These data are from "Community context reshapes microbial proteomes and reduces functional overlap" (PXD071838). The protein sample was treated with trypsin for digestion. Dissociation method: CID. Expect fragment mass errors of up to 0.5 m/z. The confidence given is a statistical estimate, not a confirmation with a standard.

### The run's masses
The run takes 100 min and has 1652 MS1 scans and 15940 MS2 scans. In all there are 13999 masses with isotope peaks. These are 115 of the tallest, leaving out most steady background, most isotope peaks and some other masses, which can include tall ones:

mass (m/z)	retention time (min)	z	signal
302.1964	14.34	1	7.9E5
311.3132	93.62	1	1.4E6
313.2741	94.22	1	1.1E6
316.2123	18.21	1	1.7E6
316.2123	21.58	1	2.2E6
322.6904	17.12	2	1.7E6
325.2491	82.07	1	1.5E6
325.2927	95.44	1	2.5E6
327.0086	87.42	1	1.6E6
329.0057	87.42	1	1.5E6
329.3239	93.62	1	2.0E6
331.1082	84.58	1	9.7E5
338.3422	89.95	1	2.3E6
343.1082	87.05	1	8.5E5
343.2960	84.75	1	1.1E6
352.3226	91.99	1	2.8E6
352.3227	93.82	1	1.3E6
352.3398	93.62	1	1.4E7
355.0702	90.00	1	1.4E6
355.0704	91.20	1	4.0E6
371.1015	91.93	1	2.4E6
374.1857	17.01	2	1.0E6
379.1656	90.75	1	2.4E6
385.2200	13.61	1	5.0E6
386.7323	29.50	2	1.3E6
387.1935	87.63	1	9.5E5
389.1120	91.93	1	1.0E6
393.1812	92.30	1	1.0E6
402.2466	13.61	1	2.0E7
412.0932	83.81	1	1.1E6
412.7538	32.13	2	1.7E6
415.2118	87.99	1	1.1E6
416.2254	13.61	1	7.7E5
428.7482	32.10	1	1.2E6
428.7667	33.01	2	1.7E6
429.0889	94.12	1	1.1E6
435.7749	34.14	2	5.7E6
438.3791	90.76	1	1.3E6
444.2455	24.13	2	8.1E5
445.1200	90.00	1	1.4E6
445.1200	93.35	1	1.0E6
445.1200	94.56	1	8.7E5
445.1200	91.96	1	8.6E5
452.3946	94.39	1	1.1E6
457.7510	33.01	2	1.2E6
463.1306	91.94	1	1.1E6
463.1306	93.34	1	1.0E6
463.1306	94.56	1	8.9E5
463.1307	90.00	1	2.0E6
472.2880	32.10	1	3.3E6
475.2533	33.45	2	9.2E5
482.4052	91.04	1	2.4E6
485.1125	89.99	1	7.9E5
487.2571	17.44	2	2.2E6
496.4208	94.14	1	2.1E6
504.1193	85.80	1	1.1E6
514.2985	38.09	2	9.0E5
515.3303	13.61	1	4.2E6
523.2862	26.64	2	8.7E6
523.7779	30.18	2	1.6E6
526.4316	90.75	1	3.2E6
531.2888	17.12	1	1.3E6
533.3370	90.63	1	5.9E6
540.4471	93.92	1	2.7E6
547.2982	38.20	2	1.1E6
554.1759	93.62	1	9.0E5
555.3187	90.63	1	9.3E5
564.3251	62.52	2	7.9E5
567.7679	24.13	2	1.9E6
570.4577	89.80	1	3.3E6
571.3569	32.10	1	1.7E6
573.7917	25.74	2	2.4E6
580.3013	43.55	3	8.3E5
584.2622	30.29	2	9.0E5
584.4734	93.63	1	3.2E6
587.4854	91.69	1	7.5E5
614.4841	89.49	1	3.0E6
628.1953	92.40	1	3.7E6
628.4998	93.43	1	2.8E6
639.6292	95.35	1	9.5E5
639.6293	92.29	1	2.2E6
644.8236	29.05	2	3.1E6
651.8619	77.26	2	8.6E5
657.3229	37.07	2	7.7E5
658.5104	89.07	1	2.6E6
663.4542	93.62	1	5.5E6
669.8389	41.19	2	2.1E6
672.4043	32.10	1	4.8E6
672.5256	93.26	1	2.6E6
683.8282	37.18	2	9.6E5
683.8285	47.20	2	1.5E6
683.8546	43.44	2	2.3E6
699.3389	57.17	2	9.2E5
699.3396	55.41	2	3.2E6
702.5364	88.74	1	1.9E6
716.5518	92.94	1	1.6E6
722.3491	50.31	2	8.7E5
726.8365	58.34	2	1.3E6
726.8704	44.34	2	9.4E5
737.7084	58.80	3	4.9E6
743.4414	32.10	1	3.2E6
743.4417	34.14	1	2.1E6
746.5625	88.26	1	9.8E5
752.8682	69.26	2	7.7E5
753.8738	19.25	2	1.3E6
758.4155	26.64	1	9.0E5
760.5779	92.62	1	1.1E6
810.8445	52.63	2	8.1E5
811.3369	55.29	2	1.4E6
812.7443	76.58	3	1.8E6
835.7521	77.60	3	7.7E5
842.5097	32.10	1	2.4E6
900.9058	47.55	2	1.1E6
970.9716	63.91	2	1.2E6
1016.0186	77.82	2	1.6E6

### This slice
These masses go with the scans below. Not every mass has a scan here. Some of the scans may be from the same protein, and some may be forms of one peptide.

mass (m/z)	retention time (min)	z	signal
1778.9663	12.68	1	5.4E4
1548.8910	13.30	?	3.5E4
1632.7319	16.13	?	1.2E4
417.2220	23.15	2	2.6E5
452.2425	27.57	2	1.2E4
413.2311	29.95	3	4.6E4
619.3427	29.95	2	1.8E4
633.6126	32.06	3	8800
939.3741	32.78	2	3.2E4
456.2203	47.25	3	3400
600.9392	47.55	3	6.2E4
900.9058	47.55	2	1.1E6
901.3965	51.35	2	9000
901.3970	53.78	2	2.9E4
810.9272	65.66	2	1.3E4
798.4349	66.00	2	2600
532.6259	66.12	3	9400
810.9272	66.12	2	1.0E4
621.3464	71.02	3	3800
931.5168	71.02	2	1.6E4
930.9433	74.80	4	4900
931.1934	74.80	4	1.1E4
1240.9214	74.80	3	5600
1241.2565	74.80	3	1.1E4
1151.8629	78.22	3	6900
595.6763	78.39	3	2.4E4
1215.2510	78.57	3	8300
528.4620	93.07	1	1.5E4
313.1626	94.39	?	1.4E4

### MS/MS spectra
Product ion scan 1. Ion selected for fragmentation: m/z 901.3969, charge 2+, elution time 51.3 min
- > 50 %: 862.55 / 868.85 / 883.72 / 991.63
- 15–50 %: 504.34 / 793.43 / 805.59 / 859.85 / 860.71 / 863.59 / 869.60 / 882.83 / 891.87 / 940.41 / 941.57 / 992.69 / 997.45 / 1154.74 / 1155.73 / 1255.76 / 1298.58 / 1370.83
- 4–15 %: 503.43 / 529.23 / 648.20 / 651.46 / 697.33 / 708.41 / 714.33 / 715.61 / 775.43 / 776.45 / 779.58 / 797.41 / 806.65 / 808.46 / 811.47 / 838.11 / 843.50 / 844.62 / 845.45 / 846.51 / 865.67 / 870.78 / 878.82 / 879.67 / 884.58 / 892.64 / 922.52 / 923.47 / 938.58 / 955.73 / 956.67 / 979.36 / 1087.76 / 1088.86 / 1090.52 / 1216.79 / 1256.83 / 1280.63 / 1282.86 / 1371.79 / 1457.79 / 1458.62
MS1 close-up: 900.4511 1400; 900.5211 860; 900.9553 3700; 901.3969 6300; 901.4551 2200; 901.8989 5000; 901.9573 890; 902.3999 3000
Assignments: y4 (504.34), y5 +F (651.46), y6 +G (708.41), y7 +P (805.59), y8 +G (862.55), y9 +E (991.63), y10 +Y (1154.74), y11 +T (1255.76), y12 +D (1370.83), y13 +S (1457.79), b7 (648.20), b8 +Y (811.47), b9 +E (940.41), b10 +G (997.45), b13 +PGF (1298.58), y8-NH3 (845.45), b6-H2O (529.23), b8-H2O (793.43), b9-H2O (922.52), b9-NH3 (923.47), b10-H2O (979.36), b13-H2O (1280.63), y7 iso1 (806.65), y8 iso1 (863.59), b9 iso1 (941.57), y9 iso1 (992.69), y10 iso1 (1155.73), y11 iso1 (1256.83), y13 iso1 (1458.62)
Leading candidate: AGN(+0.98)TSDTYEGPGFTIDR
Confidence in the match: high
From: Ig-like domain (Group 3) (SAMN02745229_03264, A0A1M6C3D4, Butyrivibrio fibrisolvens)

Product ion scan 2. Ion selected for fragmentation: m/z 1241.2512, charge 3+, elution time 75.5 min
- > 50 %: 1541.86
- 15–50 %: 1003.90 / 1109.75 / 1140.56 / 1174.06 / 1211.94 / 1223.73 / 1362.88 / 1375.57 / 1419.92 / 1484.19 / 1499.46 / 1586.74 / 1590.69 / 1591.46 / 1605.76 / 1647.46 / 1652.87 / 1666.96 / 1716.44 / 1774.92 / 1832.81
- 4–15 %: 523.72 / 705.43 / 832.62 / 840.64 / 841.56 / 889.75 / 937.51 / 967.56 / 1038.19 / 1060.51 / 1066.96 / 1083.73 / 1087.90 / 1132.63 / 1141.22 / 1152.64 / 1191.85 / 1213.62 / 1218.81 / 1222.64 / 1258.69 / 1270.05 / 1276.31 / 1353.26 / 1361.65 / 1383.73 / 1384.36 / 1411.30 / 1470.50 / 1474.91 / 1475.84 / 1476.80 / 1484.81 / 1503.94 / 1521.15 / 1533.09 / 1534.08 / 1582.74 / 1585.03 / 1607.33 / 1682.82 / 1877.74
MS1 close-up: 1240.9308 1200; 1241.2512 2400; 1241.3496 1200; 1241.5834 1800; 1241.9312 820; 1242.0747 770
Assignments: y11 (1361.65), y13 +ED (1605.76), y17²⁺ (1003.90), y18²⁺ +I (1060.51), y19²⁺ +V (1109.75), y20²⁺ +Y (1191.85), y24²⁺ (1384.36), y25²⁺ +A (1419.92), y26²⁺ +E (1484.19), y27²⁺ +D (1541.86), b15 (1503.94), b13-NH3 (1222.64), b10-H2O or y8-NH3 (937.51)
Leading candidate: IGSVALVDEAGNLTYVIKGDTEDEN(+0.98)YNNYTATDR
Confidence in the match: low
Close rivals: IGSVALVDEAGNLTYVIKGDTEDENYNN(+0.98)YTATDR, very low; IGSVALVDEAGNLTYVIKGDTEDENYN(+0.98)NYTATDR, very low
Localization is not certain.
From: Ig-like domain (Group 3) (SAMN02745229_03264, A0A1M6C3D4, Butyrivibrio fibrisolvens)

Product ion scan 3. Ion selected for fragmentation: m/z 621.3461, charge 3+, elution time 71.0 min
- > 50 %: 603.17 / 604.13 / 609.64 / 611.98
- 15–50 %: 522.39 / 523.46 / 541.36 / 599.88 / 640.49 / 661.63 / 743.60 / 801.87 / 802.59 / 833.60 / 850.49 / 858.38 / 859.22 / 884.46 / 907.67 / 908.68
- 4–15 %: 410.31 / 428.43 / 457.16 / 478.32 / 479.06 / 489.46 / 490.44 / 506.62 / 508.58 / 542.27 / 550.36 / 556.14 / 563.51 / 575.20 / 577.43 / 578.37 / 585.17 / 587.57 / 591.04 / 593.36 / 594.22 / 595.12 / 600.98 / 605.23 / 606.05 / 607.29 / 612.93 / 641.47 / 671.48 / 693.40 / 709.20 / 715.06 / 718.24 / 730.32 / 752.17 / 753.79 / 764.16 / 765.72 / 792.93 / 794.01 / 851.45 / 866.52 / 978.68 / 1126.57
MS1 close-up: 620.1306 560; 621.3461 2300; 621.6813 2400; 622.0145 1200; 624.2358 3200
Assignments: y4 (522.39), y7 +NLT (850.49), y8 +G (907.67), y9 +A (978.68), y11²⁺ +DE (611.98), y12²⁺ +V (661.63), y13²⁺ +L (718.24), y14²⁺ +A (753.79), b5 (428.43), b6 +L (541.36), b7 +V (640.49), b9 +DE (884.46), b10²⁺ +A (478.32), b12 +GN (1126.57), b5-H2O (410.31), b15-H2O²⁺ (743.60), b6 iso1 (542.27), b7 iso1 (641.47), y7 iso1 (851.45), y8 iso1 (908.68)
Leading candidate: IGSVALVDEAGNLTYVIK
Confidence in the match: very high
From: Ig-like domain (Group 3) (SAMN02745229_03264, A0A1M6C3D4, Butyrivibrio fibrisolvens)

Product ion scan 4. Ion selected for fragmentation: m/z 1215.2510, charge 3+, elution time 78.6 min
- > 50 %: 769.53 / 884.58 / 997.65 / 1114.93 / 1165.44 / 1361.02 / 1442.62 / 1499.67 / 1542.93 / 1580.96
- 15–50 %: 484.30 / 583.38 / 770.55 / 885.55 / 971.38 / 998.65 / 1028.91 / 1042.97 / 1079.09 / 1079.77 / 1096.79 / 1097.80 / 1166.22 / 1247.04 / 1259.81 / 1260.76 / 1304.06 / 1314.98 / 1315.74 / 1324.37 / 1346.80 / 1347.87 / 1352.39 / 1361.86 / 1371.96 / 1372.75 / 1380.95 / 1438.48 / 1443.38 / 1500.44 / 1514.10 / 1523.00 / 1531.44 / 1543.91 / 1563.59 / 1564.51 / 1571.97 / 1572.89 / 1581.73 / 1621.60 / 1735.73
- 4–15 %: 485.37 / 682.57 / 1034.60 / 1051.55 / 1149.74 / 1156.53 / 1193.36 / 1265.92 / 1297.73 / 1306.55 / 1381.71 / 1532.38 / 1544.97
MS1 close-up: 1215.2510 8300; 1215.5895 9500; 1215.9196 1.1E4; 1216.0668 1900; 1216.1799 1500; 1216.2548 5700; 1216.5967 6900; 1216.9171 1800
Assignments: y4 (484.30), y5 +V (583.38), y6 +V (682.57), y7 +S (769.53), y8 +D (884.58), y9 +I (997.65), y10 +V (1096.79), y11 +Y (1259.81), y12 +S (1346.80), y14 +PV (1542.93), y17²⁺ +RIE (971.38), y18²⁺ +D (1028.91), y19²⁺ +T (1079.09), y20²⁺ +A (1114.93), y21²⁺ +T (1165.44), y22²⁺ +Y (1247.04), y23²⁺ +N (1304.06), y24²⁺ +N (1361.02), y25²⁺ +Y (1442.62), y26²⁺ +N (1499.67), y28²⁺ +DE (1621.60), b18²⁺ (1051.55), b20²⁺ +PV (1149.74), b21²⁺ +S (1193.36), b23²⁺ +YV (1324.37), b24²⁺ +I (1380.95), b25²⁺ +D (1438.48), b27²⁺ +SV (1531.44), b28²⁺ +V (1580.96), b28-H2O²⁺ (1571.97), y4 iso1 (485.37), y7 iso1 (770.55), y8 iso1 (885.55), y9 iso1 (998.65), y10 iso1 (1097.80), y11 iso1 (1260.76), y12 iso1 (1347.87), y14 iso1 (1543.91)
Leading candidate: GDTEDENYNNYTATDRIEPVSYVIDSVVPVIR
Confidence in the match: very high
From: Ig-like domain (Group 3) (SAMN02745229_03264, A0A1M6C3D4, Butyrivibrio fibrisolvens)

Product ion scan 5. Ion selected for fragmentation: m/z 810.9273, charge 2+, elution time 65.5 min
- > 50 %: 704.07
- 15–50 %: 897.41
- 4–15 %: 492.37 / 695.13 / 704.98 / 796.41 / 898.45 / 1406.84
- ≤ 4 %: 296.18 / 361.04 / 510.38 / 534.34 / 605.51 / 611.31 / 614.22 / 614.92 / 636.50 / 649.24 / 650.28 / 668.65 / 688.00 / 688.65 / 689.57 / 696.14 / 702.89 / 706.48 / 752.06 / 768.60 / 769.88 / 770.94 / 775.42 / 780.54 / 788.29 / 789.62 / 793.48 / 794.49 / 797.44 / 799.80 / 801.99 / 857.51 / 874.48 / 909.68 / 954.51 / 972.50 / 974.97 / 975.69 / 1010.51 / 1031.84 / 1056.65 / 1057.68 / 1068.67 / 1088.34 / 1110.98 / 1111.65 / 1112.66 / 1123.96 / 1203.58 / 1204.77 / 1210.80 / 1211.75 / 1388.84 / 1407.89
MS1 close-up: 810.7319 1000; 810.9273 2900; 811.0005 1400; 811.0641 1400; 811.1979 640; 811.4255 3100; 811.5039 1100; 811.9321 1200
Assignments: y5 (534.34), y6 +D (649.24), y7 +F (796.41), y8 +T (897.41), y9 +I (1010.51), y10 +T (1111.65), y11 +V (1210.80), y13 +PV (1406.84), y13²⁺ (704.07), b5 (510.38), b6 +T (611.31), y13-H2O²⁺ (695.13), b5-H2O (492.37), b7-H2O (706.48), y6 iso1 (650.28), y7 iso1 (797.44), y8 iso1 (898.45), y10 iso1 (1112.66), y11 iso1 (1211.75), y13 iso1 (1407.89)
Leading candidate: TIPVVTITFDNN(+0.98)SAK
Confidence in the match: low
Close rivals: TIPVVTITFDN(+0.98)NSAK, low
Localization is not certain.
From: Ig-like domain (Group 3) (SAMN02745229_03264, A0A1M6C3D4, Butyrivibrio fibrisolvens)

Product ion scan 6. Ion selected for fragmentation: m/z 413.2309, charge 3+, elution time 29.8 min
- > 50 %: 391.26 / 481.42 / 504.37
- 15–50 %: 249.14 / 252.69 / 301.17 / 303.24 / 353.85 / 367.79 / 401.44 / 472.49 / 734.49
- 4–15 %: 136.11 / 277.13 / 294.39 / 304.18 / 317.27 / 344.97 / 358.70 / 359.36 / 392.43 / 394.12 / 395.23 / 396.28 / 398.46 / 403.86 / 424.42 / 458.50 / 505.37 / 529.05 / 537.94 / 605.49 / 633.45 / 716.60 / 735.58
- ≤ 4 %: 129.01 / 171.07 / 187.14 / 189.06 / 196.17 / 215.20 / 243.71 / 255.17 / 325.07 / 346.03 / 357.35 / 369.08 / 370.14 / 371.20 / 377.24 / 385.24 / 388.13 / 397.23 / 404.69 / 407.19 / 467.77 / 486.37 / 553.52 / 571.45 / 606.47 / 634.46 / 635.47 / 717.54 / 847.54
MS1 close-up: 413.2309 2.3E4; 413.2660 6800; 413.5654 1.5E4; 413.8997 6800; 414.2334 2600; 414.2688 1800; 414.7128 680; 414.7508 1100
Assignments: y3 +SER (391.26), y4 +L (504.37), y4²⁺ (252.69), y5 +T (605.49), y5²⁺ (303.24), y8²⁺ +KEV (481.42), y9²⁺ +I (537.94), b2 +YI (277.13), b5 +KEV (633.45), b5²⁺ (317.27), b6 +T (734.49), b6²⁺ (367.79), b7 +L (847.54), b7²⁺ (424.42), y4-H2O (486.37), y5-H2O²⁺ (294.39), y8-H2O²⁺ (472.49), a2 (249.14), a3 (377.24), y3 iso1 (392.43), y4 iso1 (505.37), y5 iso1 (606.47), b5 iso1 (634.46), b6 iso1 (735.58)
Leading candidate: YIKEVTLSER
Confidence in the match: very high
From: Ig-like domain (Group 3) (SAMN02745229_03264, A0A1M6C3D4, Butyrivibrio fibrisolvens)

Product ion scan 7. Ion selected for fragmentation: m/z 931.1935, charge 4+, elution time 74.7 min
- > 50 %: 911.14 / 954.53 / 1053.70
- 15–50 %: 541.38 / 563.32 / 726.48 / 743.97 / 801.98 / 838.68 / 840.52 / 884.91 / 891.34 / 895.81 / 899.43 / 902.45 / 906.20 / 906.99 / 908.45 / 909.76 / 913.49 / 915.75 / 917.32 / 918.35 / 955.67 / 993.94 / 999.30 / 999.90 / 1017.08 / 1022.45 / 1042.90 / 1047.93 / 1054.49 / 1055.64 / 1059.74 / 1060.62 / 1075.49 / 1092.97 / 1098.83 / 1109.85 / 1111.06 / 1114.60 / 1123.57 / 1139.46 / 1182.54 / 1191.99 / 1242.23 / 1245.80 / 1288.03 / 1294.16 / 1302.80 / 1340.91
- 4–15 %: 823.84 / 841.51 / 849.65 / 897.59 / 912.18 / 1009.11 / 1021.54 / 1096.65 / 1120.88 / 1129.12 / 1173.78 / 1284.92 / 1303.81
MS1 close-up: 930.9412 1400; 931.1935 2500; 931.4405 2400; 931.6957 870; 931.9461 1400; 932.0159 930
Assignments: y5 (563.32), y6 +Y (726.48), y7 +N (840.52), y8 +N (954.53), y15²⁺ (911.14), y19²⁺ (1109.85), b6 (541.38), b14 (1340.91), b22²⁺ (1123.57), b24²⁺ +DE (1245.80), b25²⁺ +N (1302.80), y7 iso1 (841.51)
Leading candidate: IGSVALVDEAGNLTYVIKGDTEDENYNNYTATDR isolated at M+1
Confidence in the match: moderate
Close rivals: IGSVALVDEAGNLTYVIKGDTEDEN(+0.98)YNNYTATDR, very low
Deamidation and a 13C precursor both add about 1 Da.
From: Ig-like domain (Group 3) (SAMN02745229_03264, A0A1M6C3D4, Butyrivibrio fibrisolvens)

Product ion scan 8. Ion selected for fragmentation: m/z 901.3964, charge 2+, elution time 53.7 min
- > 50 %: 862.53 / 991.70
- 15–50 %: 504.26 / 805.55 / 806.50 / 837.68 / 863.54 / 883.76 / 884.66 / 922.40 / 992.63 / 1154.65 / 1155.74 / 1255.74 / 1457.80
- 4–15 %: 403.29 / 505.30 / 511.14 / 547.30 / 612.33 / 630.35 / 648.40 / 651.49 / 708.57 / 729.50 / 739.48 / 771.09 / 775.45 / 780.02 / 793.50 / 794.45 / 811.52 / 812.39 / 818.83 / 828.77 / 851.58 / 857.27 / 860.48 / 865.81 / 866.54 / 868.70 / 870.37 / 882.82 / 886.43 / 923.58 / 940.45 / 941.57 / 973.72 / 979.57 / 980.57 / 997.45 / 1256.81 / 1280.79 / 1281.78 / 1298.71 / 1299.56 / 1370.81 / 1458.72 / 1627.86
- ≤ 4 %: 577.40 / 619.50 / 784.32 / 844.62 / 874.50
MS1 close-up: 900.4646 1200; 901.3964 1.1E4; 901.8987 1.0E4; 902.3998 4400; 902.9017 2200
The same precursor as scan 1, but 2 min later. The peaks in common include scan 1's y6, y7, y8, y9, y10, y11, y12 and y13.
Assignments: y3 +IDR (403.29), y4 +T (504.26), y5 +F (651.49), y6 +G (708.57), y7 +P (805.55), y8 +G (862.53), y9 +E (991.70), y10 +Y (1154.65), y11 +T (1255.74), y12 +D (1370.81), y13 +S (1457.80), y13²⁺ (729.50), y14²⁺ +T (780.02), y15²⁺ +N(+0.98) (837.68), b6 (547.30), b7 +T (648.40), b8 +Y (811.52), b9 +E (940.45), b10 +G (997.45), b13 +PGF (1298.71), b16 +TID (1627.86), y8-H2O (844.62), b7-H2O (630.35), b8-H2O (793.50), b8-NH3 (794.45), b9-H2O (922.40), b10-H2O (979.57), b13-H2O (1280.79), y4 iso1 (505.30), y7 iso1 (806.50), b8 iso1 (812.39), y8 iso1 (863.54), b9 iso1 (941.57), y9 iso1 (992.63), y10 iso1 (1155.74), y11 iso1 (1256.81), b13-H2O iso1 (1281.78), b13 iso1 (1299.56), y13 iso1 (1458.72)
Leading candidate: AGN(+0.98)TSDTYEGPGFTIDR
Confidence in the match: high
From: Ig-like domain (Group 3) (SAMN02745229_03264, A0A1M6C3D4, Butyrivibrio fibrisolvens)

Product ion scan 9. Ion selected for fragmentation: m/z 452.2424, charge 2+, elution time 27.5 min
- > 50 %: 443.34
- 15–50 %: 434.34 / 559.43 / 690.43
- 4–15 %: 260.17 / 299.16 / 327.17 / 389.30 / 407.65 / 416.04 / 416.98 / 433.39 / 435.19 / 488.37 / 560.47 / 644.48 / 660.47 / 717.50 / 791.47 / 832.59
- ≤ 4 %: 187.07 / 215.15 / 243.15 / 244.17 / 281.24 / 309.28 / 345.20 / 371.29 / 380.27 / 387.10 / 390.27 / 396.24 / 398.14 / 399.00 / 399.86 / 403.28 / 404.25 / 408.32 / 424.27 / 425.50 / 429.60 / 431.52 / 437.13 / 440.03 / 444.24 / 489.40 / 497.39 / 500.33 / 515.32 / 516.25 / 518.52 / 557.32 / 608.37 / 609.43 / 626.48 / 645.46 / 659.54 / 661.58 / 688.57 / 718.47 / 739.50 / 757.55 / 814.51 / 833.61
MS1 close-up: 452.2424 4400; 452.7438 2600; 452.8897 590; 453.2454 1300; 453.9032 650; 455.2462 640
Assignments: y2 +LK (260.17), y3 +E (389.30), y4 +V (488.37), y5 +A (559.43), y6 +T (660.47), y7 +G (717.50), y8 +D (832.59), y8²⁺ (416.98), b2 +AD (187.07), b7 (644.48), y3-H2O (371.29), y8-H2O (814.51), b4-H2O (327.17), b5-H2O (398.14), b6-H2O (497.39), b8-H2O (739.50), precursor-H2O²⁺ (443.34), y3 iso1 (390.27), y4 iso1 (489.40), y5 iso1 (560.47), b7 iso1 (645.46), y6 iso1 (661.58), y7 iso1 (718.47), y8 iso1 (833.61)
Leading candidate: ADGTAVELK
Confidence in the match: very high
From: Ig-like domain (Group 3) (SAMN02745229_03264, A0A1M6C3D4, Butyrivibrio fibrisolvens)

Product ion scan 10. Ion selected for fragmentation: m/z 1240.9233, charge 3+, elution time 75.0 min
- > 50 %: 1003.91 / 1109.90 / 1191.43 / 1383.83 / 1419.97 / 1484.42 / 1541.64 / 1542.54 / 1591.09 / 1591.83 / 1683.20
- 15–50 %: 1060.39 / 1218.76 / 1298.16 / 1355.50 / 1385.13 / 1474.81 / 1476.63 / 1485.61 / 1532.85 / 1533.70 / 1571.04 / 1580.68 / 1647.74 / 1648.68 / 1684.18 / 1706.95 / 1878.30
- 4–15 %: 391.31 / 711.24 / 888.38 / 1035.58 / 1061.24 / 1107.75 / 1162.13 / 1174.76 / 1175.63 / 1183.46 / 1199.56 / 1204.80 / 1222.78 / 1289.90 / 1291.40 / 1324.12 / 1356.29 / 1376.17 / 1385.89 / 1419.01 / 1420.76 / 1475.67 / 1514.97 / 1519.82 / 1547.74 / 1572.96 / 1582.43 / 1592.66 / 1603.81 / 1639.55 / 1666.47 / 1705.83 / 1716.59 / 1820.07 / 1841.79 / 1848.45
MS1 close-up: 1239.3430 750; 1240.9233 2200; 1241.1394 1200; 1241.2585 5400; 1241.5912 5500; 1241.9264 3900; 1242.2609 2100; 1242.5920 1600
Compared with scan 3, the neutral mass is about 1858.73 Da heavier. Shifted by that mass, divided by the ion's charge: scan 3's y11²⁺ to 1541.64 (y27²⁺ here), y12²⁺ to 1591.09 (y28²⁺ here), y13²⁺ to 1647.74 (y29²⁺ here), y14²⁺ to 1683.20 (y30²⁺ here).
Assignments: y3 +TDR (391.31), y14 (1705.83), y17²⁺ +KGD (1003.91), y18²⁺ +I (1060.39), y19²⁺ +V (1109.90), y20²⁺ +Y (1191.43), y22²⁺ +LT (1298.16), y23²⁺ +N (1355.50), y24²⁺ +G (1383.83), y25²⁺ +A (1419.01), y27²⁺ +DE (1541.64), y28²⁺ +V (1591.09), y29²⁺ +L (1647.74), y30²⁺ +A (1683.20), b32²⁺ (1716.59), y26-H2O²⁺ (1474.81)
Leading candidate: IGSVALVDEAGNLTYVIKGDTEDENYNNYTATDR
Confidence in the match: high
From: Ig-like domain (Group 3) (SAMN02745229_03264, A0A1M6C3D4, Butyrivibrio fibrisolvens)

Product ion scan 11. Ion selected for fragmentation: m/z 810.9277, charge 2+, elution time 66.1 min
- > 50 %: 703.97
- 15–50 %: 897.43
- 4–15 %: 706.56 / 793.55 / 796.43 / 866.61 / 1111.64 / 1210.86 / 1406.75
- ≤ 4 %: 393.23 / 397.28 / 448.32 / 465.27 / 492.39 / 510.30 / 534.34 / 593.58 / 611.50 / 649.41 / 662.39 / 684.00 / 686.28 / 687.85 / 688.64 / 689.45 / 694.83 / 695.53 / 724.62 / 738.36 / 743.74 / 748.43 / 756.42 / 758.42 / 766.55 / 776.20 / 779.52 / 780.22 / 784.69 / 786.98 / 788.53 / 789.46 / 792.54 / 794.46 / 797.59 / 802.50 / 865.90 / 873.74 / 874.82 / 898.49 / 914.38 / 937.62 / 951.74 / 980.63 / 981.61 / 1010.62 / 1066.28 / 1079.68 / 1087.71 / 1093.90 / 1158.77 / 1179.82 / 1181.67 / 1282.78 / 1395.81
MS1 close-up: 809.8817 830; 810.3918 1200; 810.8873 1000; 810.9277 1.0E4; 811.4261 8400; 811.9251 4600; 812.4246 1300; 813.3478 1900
Assignments: y5 (534.34), y6 +D (649.41), y7 +F (796.43), y8 +T (897.43), y9 +I (1010.62), y10 +T (1111.64), y13 +PVV (1406.75), y13²⁺ (703.97), b5 (510.30), b6 +T (611.50), b7 +I (724.62), b10 +TFD (1087.71), y7-NH3 (779.52), b6-H2O (593.58), b7-H2O (706.56), y7 iso1 (797.59), y8 iso1 (898.49)
Leading candidate: TIPVVTITFDN(+0.98)NSAK
Confidence in the match: low
Close rivals: TIPVVTITFDNN(+0.98)SAK, low
Localization is not certain.
From: Ig-like domain (Group 3) (SAMN02745229_03264, A0A1M6C3D4, Butyrivibrio fibrisolvens)

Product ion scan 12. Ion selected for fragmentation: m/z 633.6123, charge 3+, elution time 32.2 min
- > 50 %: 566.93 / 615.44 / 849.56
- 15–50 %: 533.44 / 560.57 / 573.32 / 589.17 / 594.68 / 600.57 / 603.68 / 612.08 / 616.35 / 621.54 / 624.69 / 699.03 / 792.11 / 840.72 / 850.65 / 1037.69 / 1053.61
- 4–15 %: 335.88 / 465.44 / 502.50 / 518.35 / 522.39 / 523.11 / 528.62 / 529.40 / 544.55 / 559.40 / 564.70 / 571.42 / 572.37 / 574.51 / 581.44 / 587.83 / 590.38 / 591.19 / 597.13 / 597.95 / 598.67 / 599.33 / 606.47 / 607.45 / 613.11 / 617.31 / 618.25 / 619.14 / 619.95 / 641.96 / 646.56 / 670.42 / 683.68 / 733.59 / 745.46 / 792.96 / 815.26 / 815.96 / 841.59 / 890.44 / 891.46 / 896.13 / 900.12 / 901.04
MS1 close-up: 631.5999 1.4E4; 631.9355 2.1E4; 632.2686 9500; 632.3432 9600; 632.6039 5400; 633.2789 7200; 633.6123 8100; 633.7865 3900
Assignments: y4 (533.44), y5 +H (670.42), y5²⁺ (335.88), y8²⁺ +GSD (465.44), y10²⁺ +SE (573.32), y11²⁺ +H (641.96), y12²⁺ +N (699.03), y13²⁺ +W (792.11), y13³⁺ (528.62), y14²⁺ +D (849.56), y14³⁺ (566.93), y15²⁺ +T (900.12), y15³⁺ (600.57), b4 (502.50), b12²⁺ (683.68), b5-NH3 (599.33)
Leading candidate: VTDWNHSEGSDHWTAR isolated at M+1
Confidence in the match: very high
From: Ig-like domain (Group 3) (SAMN02745229_03264, A0A1M6C3D4, Butyrivibrio fibrisolvens)

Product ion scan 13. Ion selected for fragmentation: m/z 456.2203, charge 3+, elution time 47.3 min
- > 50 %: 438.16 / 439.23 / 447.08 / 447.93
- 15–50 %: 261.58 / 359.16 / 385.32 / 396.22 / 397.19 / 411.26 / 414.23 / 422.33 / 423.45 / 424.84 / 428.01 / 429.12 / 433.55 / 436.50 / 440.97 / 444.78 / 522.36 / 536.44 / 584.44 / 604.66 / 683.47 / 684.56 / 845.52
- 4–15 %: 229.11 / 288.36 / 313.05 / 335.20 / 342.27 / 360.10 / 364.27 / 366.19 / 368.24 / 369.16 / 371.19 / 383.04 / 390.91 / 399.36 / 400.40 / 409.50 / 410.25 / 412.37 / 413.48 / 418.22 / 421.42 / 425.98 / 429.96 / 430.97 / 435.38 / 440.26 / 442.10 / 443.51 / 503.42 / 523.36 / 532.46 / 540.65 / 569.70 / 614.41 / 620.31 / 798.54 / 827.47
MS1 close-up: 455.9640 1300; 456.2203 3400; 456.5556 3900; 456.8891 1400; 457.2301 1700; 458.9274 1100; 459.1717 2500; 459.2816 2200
Assignments: y3 +ALR (359.16), y4 +Y (522.36), y10²⁺ (569.70), b2 +VE (229.11), y3 iso1 (360.10), y4 iso1 (523.36)
Leading candidate: VELSDDGEYALR
Confidence in the match: high
From: Ig-like domain (Group 3) (SAMN02745229_03264, A0A1M6C3D4, Butyrivibrio fibrisolvens)

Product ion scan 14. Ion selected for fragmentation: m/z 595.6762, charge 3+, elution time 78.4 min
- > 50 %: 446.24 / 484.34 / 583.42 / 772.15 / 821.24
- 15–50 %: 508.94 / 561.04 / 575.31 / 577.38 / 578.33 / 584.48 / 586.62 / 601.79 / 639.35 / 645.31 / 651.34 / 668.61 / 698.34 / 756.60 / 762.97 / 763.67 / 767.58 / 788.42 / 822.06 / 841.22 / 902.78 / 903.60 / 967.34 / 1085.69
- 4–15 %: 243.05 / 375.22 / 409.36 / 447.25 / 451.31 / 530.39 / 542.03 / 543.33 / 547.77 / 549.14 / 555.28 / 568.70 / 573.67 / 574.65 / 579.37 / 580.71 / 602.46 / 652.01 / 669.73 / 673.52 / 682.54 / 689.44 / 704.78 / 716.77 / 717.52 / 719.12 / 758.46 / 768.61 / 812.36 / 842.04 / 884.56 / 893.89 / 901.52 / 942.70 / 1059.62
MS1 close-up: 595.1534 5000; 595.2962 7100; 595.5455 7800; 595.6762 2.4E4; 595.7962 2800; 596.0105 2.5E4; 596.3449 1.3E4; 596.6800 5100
Relative to scan 4, this peptide measures about 1858.72 Da lighter. The peaks in common include scan 4's y4, y5, y6 and y8. Shifted by that mass, divided by the ion's charge: scan 4's b24²⁺ to 451.31 (b8²⁺ here), b25²⁺ to 508.94 (b9²⁺ here), b27²⁺ to 601.79 (b11²⁺ here), b28²⁺ to 651.34 (b12²⁺ here).
Assignments: y4 (484.34), y5 +V (583.42), y6 +V (682.54), y8 +DS (884.56), y10²⁺ +VI (549.14), y14²⁺ (772.15), b2 +IE (243.05), b6 (689.44), b7 +V (788.42), b8 +I (901.52), b8²⁺ (451.31), b9²⁺ +D (508.94), b11²⁺ +SV (601.79), b12²⁺ +V (651.34), b10-H2O²⁺ (543.33), y5 iso1 (584.48)
Leading candidate: IEPVSYVIDSVVPVIR
Confidence in the match: very high
From: Ig-like domain (Group 3) (SAMN02745229_03264, A0A1M6C3D4, Butyrivibrio fibrisolvens)

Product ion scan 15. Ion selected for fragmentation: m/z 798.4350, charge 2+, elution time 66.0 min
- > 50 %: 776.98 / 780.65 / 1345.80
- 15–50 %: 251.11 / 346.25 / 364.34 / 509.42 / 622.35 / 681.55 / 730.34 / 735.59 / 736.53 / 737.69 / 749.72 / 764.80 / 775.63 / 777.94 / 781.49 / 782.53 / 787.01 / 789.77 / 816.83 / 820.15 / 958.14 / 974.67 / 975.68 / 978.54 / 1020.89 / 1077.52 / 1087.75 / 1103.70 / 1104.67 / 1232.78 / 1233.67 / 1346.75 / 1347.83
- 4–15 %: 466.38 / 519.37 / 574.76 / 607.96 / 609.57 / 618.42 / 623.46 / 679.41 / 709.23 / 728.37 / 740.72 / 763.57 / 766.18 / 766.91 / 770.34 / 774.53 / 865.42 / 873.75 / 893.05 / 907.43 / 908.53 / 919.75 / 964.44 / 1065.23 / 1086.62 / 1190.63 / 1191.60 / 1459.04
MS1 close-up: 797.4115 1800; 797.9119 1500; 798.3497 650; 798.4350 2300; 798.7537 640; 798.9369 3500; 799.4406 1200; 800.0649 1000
Assignments: y5 (519.37), y6 +V (618.42), y10 (974.67), y11 +E (1103.70), y12 +E (1232.78), y13 +L (1345.80), y14 +L (1459.04), b2 +HL (251.11), b3 +L (364.34), b5 +EE (622.35), b6 +G (679.41), b8 +ID (907.43), b9 +A (978.54), b10 +V (1077.52), b11 +I (1190.63), y11-NH3 (1086.62), b3-H2O (346.25), b7-H2O (774.53), precursor-H2O²⁺ (789.77), y10 iso1 (975.68), b11 iso1 (1191.60), y12 iso1 (1233.67), y13 iso1 (1346.75)
Leading candidate: HLLEEGIDAVITGTK
Confidence in the match: very high
From: Ig-like domain (Group 3) (SAMN02745229_03264, A0A1M6C3D4, Butyrivibrio fibrisolvens)

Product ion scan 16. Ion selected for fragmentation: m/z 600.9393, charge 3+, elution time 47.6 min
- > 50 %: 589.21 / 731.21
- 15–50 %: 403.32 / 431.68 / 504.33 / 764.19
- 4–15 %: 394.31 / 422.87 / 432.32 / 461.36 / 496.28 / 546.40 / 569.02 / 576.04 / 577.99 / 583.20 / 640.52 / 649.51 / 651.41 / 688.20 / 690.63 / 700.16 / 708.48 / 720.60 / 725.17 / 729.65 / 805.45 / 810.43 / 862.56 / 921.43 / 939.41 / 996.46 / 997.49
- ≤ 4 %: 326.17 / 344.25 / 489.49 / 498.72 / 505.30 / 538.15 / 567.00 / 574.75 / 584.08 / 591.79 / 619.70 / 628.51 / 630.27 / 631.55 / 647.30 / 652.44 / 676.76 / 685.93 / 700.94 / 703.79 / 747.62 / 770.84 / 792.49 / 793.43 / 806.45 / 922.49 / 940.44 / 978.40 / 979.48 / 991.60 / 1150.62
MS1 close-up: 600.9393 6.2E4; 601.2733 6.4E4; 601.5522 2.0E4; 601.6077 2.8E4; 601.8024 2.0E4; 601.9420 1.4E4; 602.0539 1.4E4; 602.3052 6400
Relative to scan 8, this peptide measures about 0.98 Da lighter. The peaks in common include that scan's y3, y4, y5, y6, y7, y8 and y9.
Assignments: y3 +IDR (403.32), y4 +T (504.33), y5 +F (651.41), y6 +G (708.48), y7 +P (805.45), y8 +G (862.56), y8²⁺ (431.68), y9 +E (991.60), y9²⁺ (496.28), y10²⁺ +Y (577.99), y11²⁺ +T (628.51), y12²⁺ +D (685.93), b4 (344.25), b6 +SD (546.40), b7 +T (647.30), b8 +Y (810.43), b9 +E (939.41), b10 +G (996.46), b10²⁺ (498.72), b12 +PG (1150.62), b13²⁺ +F (649.51), y8-H2O²⁺ (422.87), y13-H2O²⁺ (720.60), b7-NH3 (630.27), b9-H2O (921.43), b10-H2O (978.40), y4 iso1 (505.30), y5 iso1 (652.44), y7 iso1 (806.45), b9 iso1 (940.44), b10 iso1 (997.49)
Leading candidate: AGNTSDTYEGPGFTIDR
Confidence in the match: very high
From: Ig-like domain (Group 3) (SAMN02745229_03264, A0A1M6C3D4, Butyrivibrio fibrisolvens)

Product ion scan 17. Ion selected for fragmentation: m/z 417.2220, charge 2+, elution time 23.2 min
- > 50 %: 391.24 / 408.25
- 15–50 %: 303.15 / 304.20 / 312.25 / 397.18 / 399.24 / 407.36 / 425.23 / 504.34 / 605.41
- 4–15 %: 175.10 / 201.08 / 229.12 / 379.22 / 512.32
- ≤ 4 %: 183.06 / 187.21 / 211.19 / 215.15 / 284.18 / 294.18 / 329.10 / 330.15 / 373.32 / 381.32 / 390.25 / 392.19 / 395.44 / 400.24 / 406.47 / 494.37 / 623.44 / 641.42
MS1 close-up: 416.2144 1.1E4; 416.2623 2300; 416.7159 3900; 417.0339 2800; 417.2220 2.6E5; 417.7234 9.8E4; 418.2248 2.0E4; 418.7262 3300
Compared with scan 6, this peptide measures about 404.24 Da lighter. Shared peaks include scan 6's y3, y4, y5 and y5²⁺. Moved by the same mass: scan 6's b5 to 229.12 (b2 here).
Assignments: y1 +R (175.10), y2 +E (304.20), y3 +S (391.24), y4 +L (504.34), y5 +T (605.41), y5²⁺ (303.15), b2 +EV (229.12), y3-H2O (373.32), y5-H2O²⁺ (294.18), b2-H2O (211.19), b3-H2O (312.25), b4-H2O (425.23), b5-H2O (512.32), b6-H2O (641.42), a2 (201.08), precursor-H2O²⁺ (408.25), y3 iso1 (392.19)
Leading candidate: EVTLSER
Confidence in the match: high
From: Ig-like domain (Group 3) (SAMN02745229_03264, A0A1M6C3D4, Butyrivibrio fibrisolvens)

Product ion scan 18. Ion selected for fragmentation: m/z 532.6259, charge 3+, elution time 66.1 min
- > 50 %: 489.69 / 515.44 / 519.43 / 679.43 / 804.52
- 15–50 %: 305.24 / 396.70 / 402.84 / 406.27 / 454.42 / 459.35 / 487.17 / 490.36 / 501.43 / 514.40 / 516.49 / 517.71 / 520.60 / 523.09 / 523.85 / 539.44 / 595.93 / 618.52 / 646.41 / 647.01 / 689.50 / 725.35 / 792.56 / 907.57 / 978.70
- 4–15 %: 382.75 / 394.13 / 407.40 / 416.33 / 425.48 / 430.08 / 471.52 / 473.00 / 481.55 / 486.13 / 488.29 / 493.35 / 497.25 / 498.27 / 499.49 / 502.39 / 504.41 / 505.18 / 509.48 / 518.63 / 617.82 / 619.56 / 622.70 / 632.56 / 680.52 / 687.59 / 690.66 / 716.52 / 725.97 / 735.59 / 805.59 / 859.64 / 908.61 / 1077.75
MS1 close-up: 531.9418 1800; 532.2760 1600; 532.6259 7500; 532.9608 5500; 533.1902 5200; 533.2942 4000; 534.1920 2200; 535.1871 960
The same neutral mass as scan 15, at another charge and at about the same time. Recurring here: scan 15's b6, b8, b9, b10, y5 and y6.
Assignments: y3 +GTK (305.24), y4 +T (406.27), y5 +I (519.43), y6 +V (618.52), y7 +A (689.50), y8 +D (804.52), y8²⁺ (402.84), y9²⁺ +I (459.35), b4 (493.35), b6 +EG (679.43), b7 +I (792.56), b7²⁺ (396.70), b8 +D (907.57), b8²⁺ (454.42), b9 +A (978.70), b9²⁺ (489.69), b10 +V (1077.75), b10²⁺ (539.44), b11²⁺ +I (595.93), b12²⁺ +T (646.41), y5-H2O (501.43), b14-H2O²⁺ (716.52), y5 iso1 (520.60), y6 iso1 (619.56), b6 iso1 (680.52), y7 iso1 (690.66), y8 iso1 (805.59), b8 iso1 (908.61)
Leading candidate: HLLEEGIDAVITGTK
Confidence in the match: very high
From: Ig-like domain (Group 3) (SAMN02745229_03264, A0A1M6C3D4, Butyrivibrio fibrisolvens)

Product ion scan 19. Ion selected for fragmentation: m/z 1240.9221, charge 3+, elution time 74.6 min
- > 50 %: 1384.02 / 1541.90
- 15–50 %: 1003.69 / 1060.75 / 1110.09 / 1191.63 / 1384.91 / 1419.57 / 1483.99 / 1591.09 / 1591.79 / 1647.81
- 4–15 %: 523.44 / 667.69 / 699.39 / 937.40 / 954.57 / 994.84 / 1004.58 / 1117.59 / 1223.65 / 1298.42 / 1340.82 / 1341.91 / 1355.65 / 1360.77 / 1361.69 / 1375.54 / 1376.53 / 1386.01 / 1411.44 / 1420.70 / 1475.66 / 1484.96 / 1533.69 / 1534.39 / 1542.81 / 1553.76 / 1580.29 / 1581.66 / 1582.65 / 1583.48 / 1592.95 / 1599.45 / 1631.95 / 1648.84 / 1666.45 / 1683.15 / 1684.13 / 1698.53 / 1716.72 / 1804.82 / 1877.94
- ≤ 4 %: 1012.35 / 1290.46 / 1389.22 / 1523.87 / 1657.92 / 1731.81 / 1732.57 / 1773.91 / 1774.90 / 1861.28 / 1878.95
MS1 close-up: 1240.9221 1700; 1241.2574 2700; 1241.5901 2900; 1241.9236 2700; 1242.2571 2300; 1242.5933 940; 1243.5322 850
Same precursor as scan 10 and at about the same time. Recurring here: scan 10's y17²⁺, y22²⁺, y28²⁺ and y30²⁺.
Assignments: y8 (954.57), y9 +Y (1117.59), y11 +EN (1360.77), y12 +D (1475.66), y16 (1877.94), y17²⁺ +K (1003.69), y22²⁺ (1298.42), y25²⁺ +AGN (1419.57), y26²⁺ +E (1483.99), y28²⁺ +VD (1591.09), y30²⁺ +AL (1683.15), b11 (1012.35), b14 +NLT (1340.82), b33²⁺ (1773.91), b6-H2O (523.44), y24²⁺ or b26²⁺ (1384.02), b14 iso1 (1341.91), y16 iso1 (1878.95)
Leading candidate: IGSVALVDEAGNLTYVIKGDTEDENYNNYTATDR
Confidence in the match: very high
From: Ig-like domain (Group 3) (SAMN02745229_03264, A0A1M6C3D4, Butyrivibrio fibrisolvens)

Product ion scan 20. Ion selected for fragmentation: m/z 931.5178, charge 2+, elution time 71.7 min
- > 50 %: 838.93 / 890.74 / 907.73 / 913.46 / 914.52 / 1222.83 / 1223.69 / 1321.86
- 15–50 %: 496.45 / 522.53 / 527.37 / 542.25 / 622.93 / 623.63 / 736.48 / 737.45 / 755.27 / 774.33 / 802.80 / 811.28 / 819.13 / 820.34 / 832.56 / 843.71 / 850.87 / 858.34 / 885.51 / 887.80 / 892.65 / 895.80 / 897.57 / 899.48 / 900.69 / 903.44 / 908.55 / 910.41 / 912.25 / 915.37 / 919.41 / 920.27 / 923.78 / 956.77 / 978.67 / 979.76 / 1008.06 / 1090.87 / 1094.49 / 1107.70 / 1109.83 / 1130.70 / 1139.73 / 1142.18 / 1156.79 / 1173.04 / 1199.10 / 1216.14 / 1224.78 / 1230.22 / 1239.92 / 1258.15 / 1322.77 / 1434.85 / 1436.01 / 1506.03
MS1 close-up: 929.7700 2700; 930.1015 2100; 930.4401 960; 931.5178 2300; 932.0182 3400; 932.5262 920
The same neutral mass as scan 3, in a different charge state. Recurring here: that scan's y4, y7, y8 and y9.
Assignments: y4 (522.53), y5 +T (623.63), y6 +L (736.48), y7 +N (850.87), y8 +G (907.73), y9 +A (978.67), y10 +E (1107.70), y11 +D (1222.83), y12 +V (1321.86), y13 +L (1434.85), y14 +A (1506.03), b13 (1239.92), y7-H2O (832.56), y6 iso1 (737.45), y8 iso1 (908.55), y9 iso1 (979.76), y11 iso1 (1223.69), y12 iso1 (1322.77)
Leading candidate: IGSVALVDEAGNLTYVIK
Confidence in the match: very high
From: Ig-like domain (Group 3) (SAMN02745229_03264, A0A1M6C3D4, Butyrivibrio fibrisolvens)

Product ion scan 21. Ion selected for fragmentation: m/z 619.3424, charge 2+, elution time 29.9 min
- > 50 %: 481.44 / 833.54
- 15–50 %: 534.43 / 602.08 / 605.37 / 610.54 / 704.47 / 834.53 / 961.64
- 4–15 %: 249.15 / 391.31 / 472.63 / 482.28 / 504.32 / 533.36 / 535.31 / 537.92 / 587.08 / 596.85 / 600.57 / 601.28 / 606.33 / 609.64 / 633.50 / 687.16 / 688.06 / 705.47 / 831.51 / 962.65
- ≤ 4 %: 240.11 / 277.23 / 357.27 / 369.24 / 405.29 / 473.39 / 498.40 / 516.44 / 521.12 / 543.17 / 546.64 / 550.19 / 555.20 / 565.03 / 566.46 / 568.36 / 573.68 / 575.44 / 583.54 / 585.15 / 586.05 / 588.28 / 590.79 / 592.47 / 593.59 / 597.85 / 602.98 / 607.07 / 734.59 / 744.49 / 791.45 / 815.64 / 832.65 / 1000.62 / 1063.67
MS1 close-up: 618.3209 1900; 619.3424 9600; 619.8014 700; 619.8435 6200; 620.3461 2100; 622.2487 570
Same neutral mass as scan 6, in a different charge state and at about the same time. The peaks in common include that scan's b2, b5, b6, y3, y4, y5, y8²⁺ and y9²⁺.
Assignments: y3 +SER (391.31), y4 +L (504.32), y5 +T (605.37), y6 +V (704.47), y7 +E (833.54), y8 +K (961.64), y8²⁺ (481.44), y9²⁺ +I (537.92), b2 +YI (277.23), b3 +K (405.29), b4 +E (534.43), b5 +V (633.50), b6 +T (734.59), b9 +LSE (1063.67), y8-H2O²⁺ (472.63), b4-H2O (516.44), a2 (249.15), precursor-H2O²⁺ (610.54), b4 iso1 (535.31), y5 iso1 (606.33), y6 iso1 (705.47), y7 iso1 (834.53), y8 iso1 (962.65)
Leading candidate: YIKEVTLSER
Confidence in the match: very high
From: Ig-like domain (Group 3) (SAMN02745229_03264, A0A1M6C3D4, Butyrivibrio fibrisolvens)

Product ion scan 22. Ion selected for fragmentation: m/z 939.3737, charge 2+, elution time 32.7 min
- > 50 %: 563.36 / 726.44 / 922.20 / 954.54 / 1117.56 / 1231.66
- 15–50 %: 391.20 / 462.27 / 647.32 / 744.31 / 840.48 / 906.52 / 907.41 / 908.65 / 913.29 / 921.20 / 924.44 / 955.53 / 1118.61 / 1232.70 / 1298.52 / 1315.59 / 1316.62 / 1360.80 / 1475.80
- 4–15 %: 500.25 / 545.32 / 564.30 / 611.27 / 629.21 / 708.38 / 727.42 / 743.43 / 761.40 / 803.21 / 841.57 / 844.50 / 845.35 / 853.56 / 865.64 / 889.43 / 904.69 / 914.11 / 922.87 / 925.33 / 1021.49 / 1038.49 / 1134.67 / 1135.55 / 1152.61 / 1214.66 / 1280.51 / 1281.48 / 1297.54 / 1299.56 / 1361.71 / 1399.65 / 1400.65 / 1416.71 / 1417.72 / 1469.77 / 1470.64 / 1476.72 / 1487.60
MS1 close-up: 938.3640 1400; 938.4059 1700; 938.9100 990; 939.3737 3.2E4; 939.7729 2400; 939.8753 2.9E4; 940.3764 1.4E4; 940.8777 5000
Compared with scan 19, the neutral mass is about 1843.01 Da lighter. Recurring here: that scan's y8, y9, y11 and y12.
Assignments: y3 +TDR (391.20), y4 +A (462.27), y5 +T (563.36), y6 +Y (726.44), y7 +N (840.48), y8 +N (954.54), y9 +Y (1117.56), y10 +N (1231.66), y11 +E (1360.80), y12 +D (1475.80), y13²⁺ +E (803.21), y14²⁺ +T (853.56), b6 (647.32), b7 +N (761.40), b8 +Y (924.44), b9 +N (1038.49), b10 +N (1152.61), b11 +Y (1315.59), b12 +T (1416.71), b13 +A (1487.60), y5-H2O (545.32), y6-H2O (708.38), y10-NH3 (1214.66), b5-H2O (500.25), b6-H2O (629.21), b7-H2O (743.43), b7-NH3 (744.31), b8-NH3 (907.41), b9-NH3 (1021.49), b10-H2O (1134.67), b10-NH3 (1135.55), b11-H2O (1297.54), b11-NH3 (1298.52), b12-NH3 (1399.65), b13-H2O (1469.77), b13-NH3 (1470.64), y5 iso1 (564.30), y6 iso1 (727.42), y7 iso1 (841.57), b8 iso1 (925.33), y8 iso1 (955.53), y9 iso1 (1118.61), y10 iso1 (1232.70), b11-NH3 iso1 (1299.56), b11 iso1 (1316.62), y11 iso1 (1361.71), b12-NH3 iso1 (1400.65), b12 iso1 (1417.72), y12 iso1 (1476.72)
Leading candidate: GDTEDENYNNYTATDR
Confidence in the match: very high
From: Ig-like domain (Group 3) (SAMN02745229_03264, A0A1M6C3D4, Butyrivibrio fibrisolvens)

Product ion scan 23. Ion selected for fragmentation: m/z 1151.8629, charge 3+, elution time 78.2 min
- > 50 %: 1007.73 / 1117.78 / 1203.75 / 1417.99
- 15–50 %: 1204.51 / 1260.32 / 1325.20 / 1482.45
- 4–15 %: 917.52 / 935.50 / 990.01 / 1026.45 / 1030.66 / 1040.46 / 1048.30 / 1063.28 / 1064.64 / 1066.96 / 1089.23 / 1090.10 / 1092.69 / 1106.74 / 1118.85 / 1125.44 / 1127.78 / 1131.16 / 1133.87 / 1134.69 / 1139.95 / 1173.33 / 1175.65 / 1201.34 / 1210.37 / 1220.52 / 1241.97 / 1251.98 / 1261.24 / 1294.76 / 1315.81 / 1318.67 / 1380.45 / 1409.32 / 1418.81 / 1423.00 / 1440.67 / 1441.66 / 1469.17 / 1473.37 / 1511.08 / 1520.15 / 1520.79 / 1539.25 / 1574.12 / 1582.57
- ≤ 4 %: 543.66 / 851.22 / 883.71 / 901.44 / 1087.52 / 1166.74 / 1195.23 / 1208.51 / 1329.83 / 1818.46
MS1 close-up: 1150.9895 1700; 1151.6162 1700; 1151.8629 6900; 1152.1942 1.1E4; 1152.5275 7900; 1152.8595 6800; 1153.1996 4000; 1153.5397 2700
Assignments: y9 (1064.64), y15²⁺ (851.22), y18²⁺ +PTD (1007.73), y19²⁺ +Y (1089.23), y20²⁺ +G (1117.78), y22²⁺ +GD (1203.75), y23²⁺ +L (1260.32), y26²⁺ +GEE (1417.99), y27²⁺ +E (1482.45), b8 (935.50), b9 +L (1048.30), b11 +GD (1220.52), b13 +GY (1440.67), y24-H2O²⁺ (1315.81), b9-H2O (1030.66), b10-H2O (1087.52), b13 iso1 (1441.66)
Leading candidate: FTELEGEELGDGYPTDLASTTYFFNHDISGK
Confidence in the match: high
From: Ig-like domain (Group 3) (SAMN02745229_03264, A0A1M6C3D4, Butyrivibrio fibrisolvens)

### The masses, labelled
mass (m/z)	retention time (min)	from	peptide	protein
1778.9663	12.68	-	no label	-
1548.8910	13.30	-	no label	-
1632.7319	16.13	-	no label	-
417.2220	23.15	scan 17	EVTLSER	Ig-like domain (Group 3) (A0A1M6C3D4)
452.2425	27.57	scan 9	ADGTAVELK	Ig-like domain (Group 3) (A0A1M6C3D4)
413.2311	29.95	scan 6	YIKEVTLSER	Ig-like domain (Group 3) (A0A1M6C3D4)
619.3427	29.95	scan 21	YIKEVTLSER	Ig-like domain (Group 3) (A0A1M6C3D4)
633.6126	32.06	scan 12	VTDWNHSEGSDHWTAR isolated at M+1	Ig-like domain (Group 3) (A0A1M6C3D4)
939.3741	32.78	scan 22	GDTEDENYNNYTATDR	Ig-like domain (Group 3) (A0A1M6C3D4)
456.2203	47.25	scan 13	VELSDDGEYALR	Ig-like domain (Group 3) (A0A1M6C3D4)
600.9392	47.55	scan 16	AGNTSDTYEGPGFTIDR	Ig-like domain (Group 3) (A0A1M6C3D4)
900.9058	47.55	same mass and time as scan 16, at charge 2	AGNTSDTYEGPGFTIDR	Ig-like domain (Group 3) (A0A1M6C3D4)
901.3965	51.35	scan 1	AGN(+0.98)TSDTYEGPGFTIDR	Ig-like domain (Group 3) (A0A1M6C3D4)
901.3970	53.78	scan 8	AGN(+0.98)TSDTYEGPGFTIDR	Ig-like domain (Group 3) (A0A1M6C3D4)
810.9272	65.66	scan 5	TIPVVTITFDNN(+0.98)SAK (site uncertain)	Ig-like domain (Group 3) (A0A1M6C3D4)
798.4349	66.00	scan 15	HLLEEGIDAVITGTK	Ig-like domain (Group 3) (A0A1M6C3D4)
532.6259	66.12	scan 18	HLLEEGIDAVITGTK	Ig-like domain (Group 3) (A0A1M6C3D4)
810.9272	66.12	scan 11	TIPVVTITFDN(+0.98)NSAK (site uncertain)	Ig-like domain (Group 3) (A0A1M6C3D4)
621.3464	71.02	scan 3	IGSVALVDEAGNLTYVIK	Ig-like domain (Group 3) (A0A1M6C3D4)
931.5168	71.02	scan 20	IGSVALVDEAGNLTYVIK	Ig-like domain (Group 3) (A0A1M6C3D4)
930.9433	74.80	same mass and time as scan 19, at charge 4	IGSVALVDEAGNLTYVIKGDTEDENYNNYTATDR	Ig-like domain (Group 3) (A0A1M6C3D4)
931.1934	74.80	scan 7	IGSVALVDEAGNLTYVIKGDTEDENYNNYTATDR isolated at M+1 (uncertain)	Ig-like domain (Group 3) (A0A1M6C3D4)
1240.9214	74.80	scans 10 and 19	IGSVALVDEAGNLTYVIKGDTEDENYNNYTATDR	Ig-like domain (Group 3) (A0A1M6C3D4)
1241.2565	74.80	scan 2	IGSVALVDEAGNLTYVIKGDTEDEN(+0.98)YNNYTATDR (site uncertain)	Ig-like domain (Group 3) (A0A1M6C3D4)
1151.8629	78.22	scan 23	FTELEGEELGDGYPTDLASTTYFFNHDISGK	Ig-like domain (Group 3) (A0A1M6C3D4)
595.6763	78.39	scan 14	IEPVSYVIDSVVPVIR	Ig-like domain (Group 3) (A0A1M6C3D4)
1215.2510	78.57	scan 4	GDTEDENYNNYTATDRIEPVSYVIDSVVPVIR	Ig-like domain (Group 3) (A0A1M6C3D4)
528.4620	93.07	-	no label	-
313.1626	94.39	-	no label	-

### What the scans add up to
- Scans 1, 2, 3, 4, 5, 6, 7, 8, 9, 10, 11, 12, 13, 14, 15, 16, 17, 18, 19, 20, 21, 22 and 23: 14 peptides of Ig-like domain (Group 3) (SAMN02745229_03264, A0A1M6C3D4, Butyrivibrio fibrisolvens). These scans cover residues 555-635, 642-651, 751-802 and 809-840 of its 1418 residues.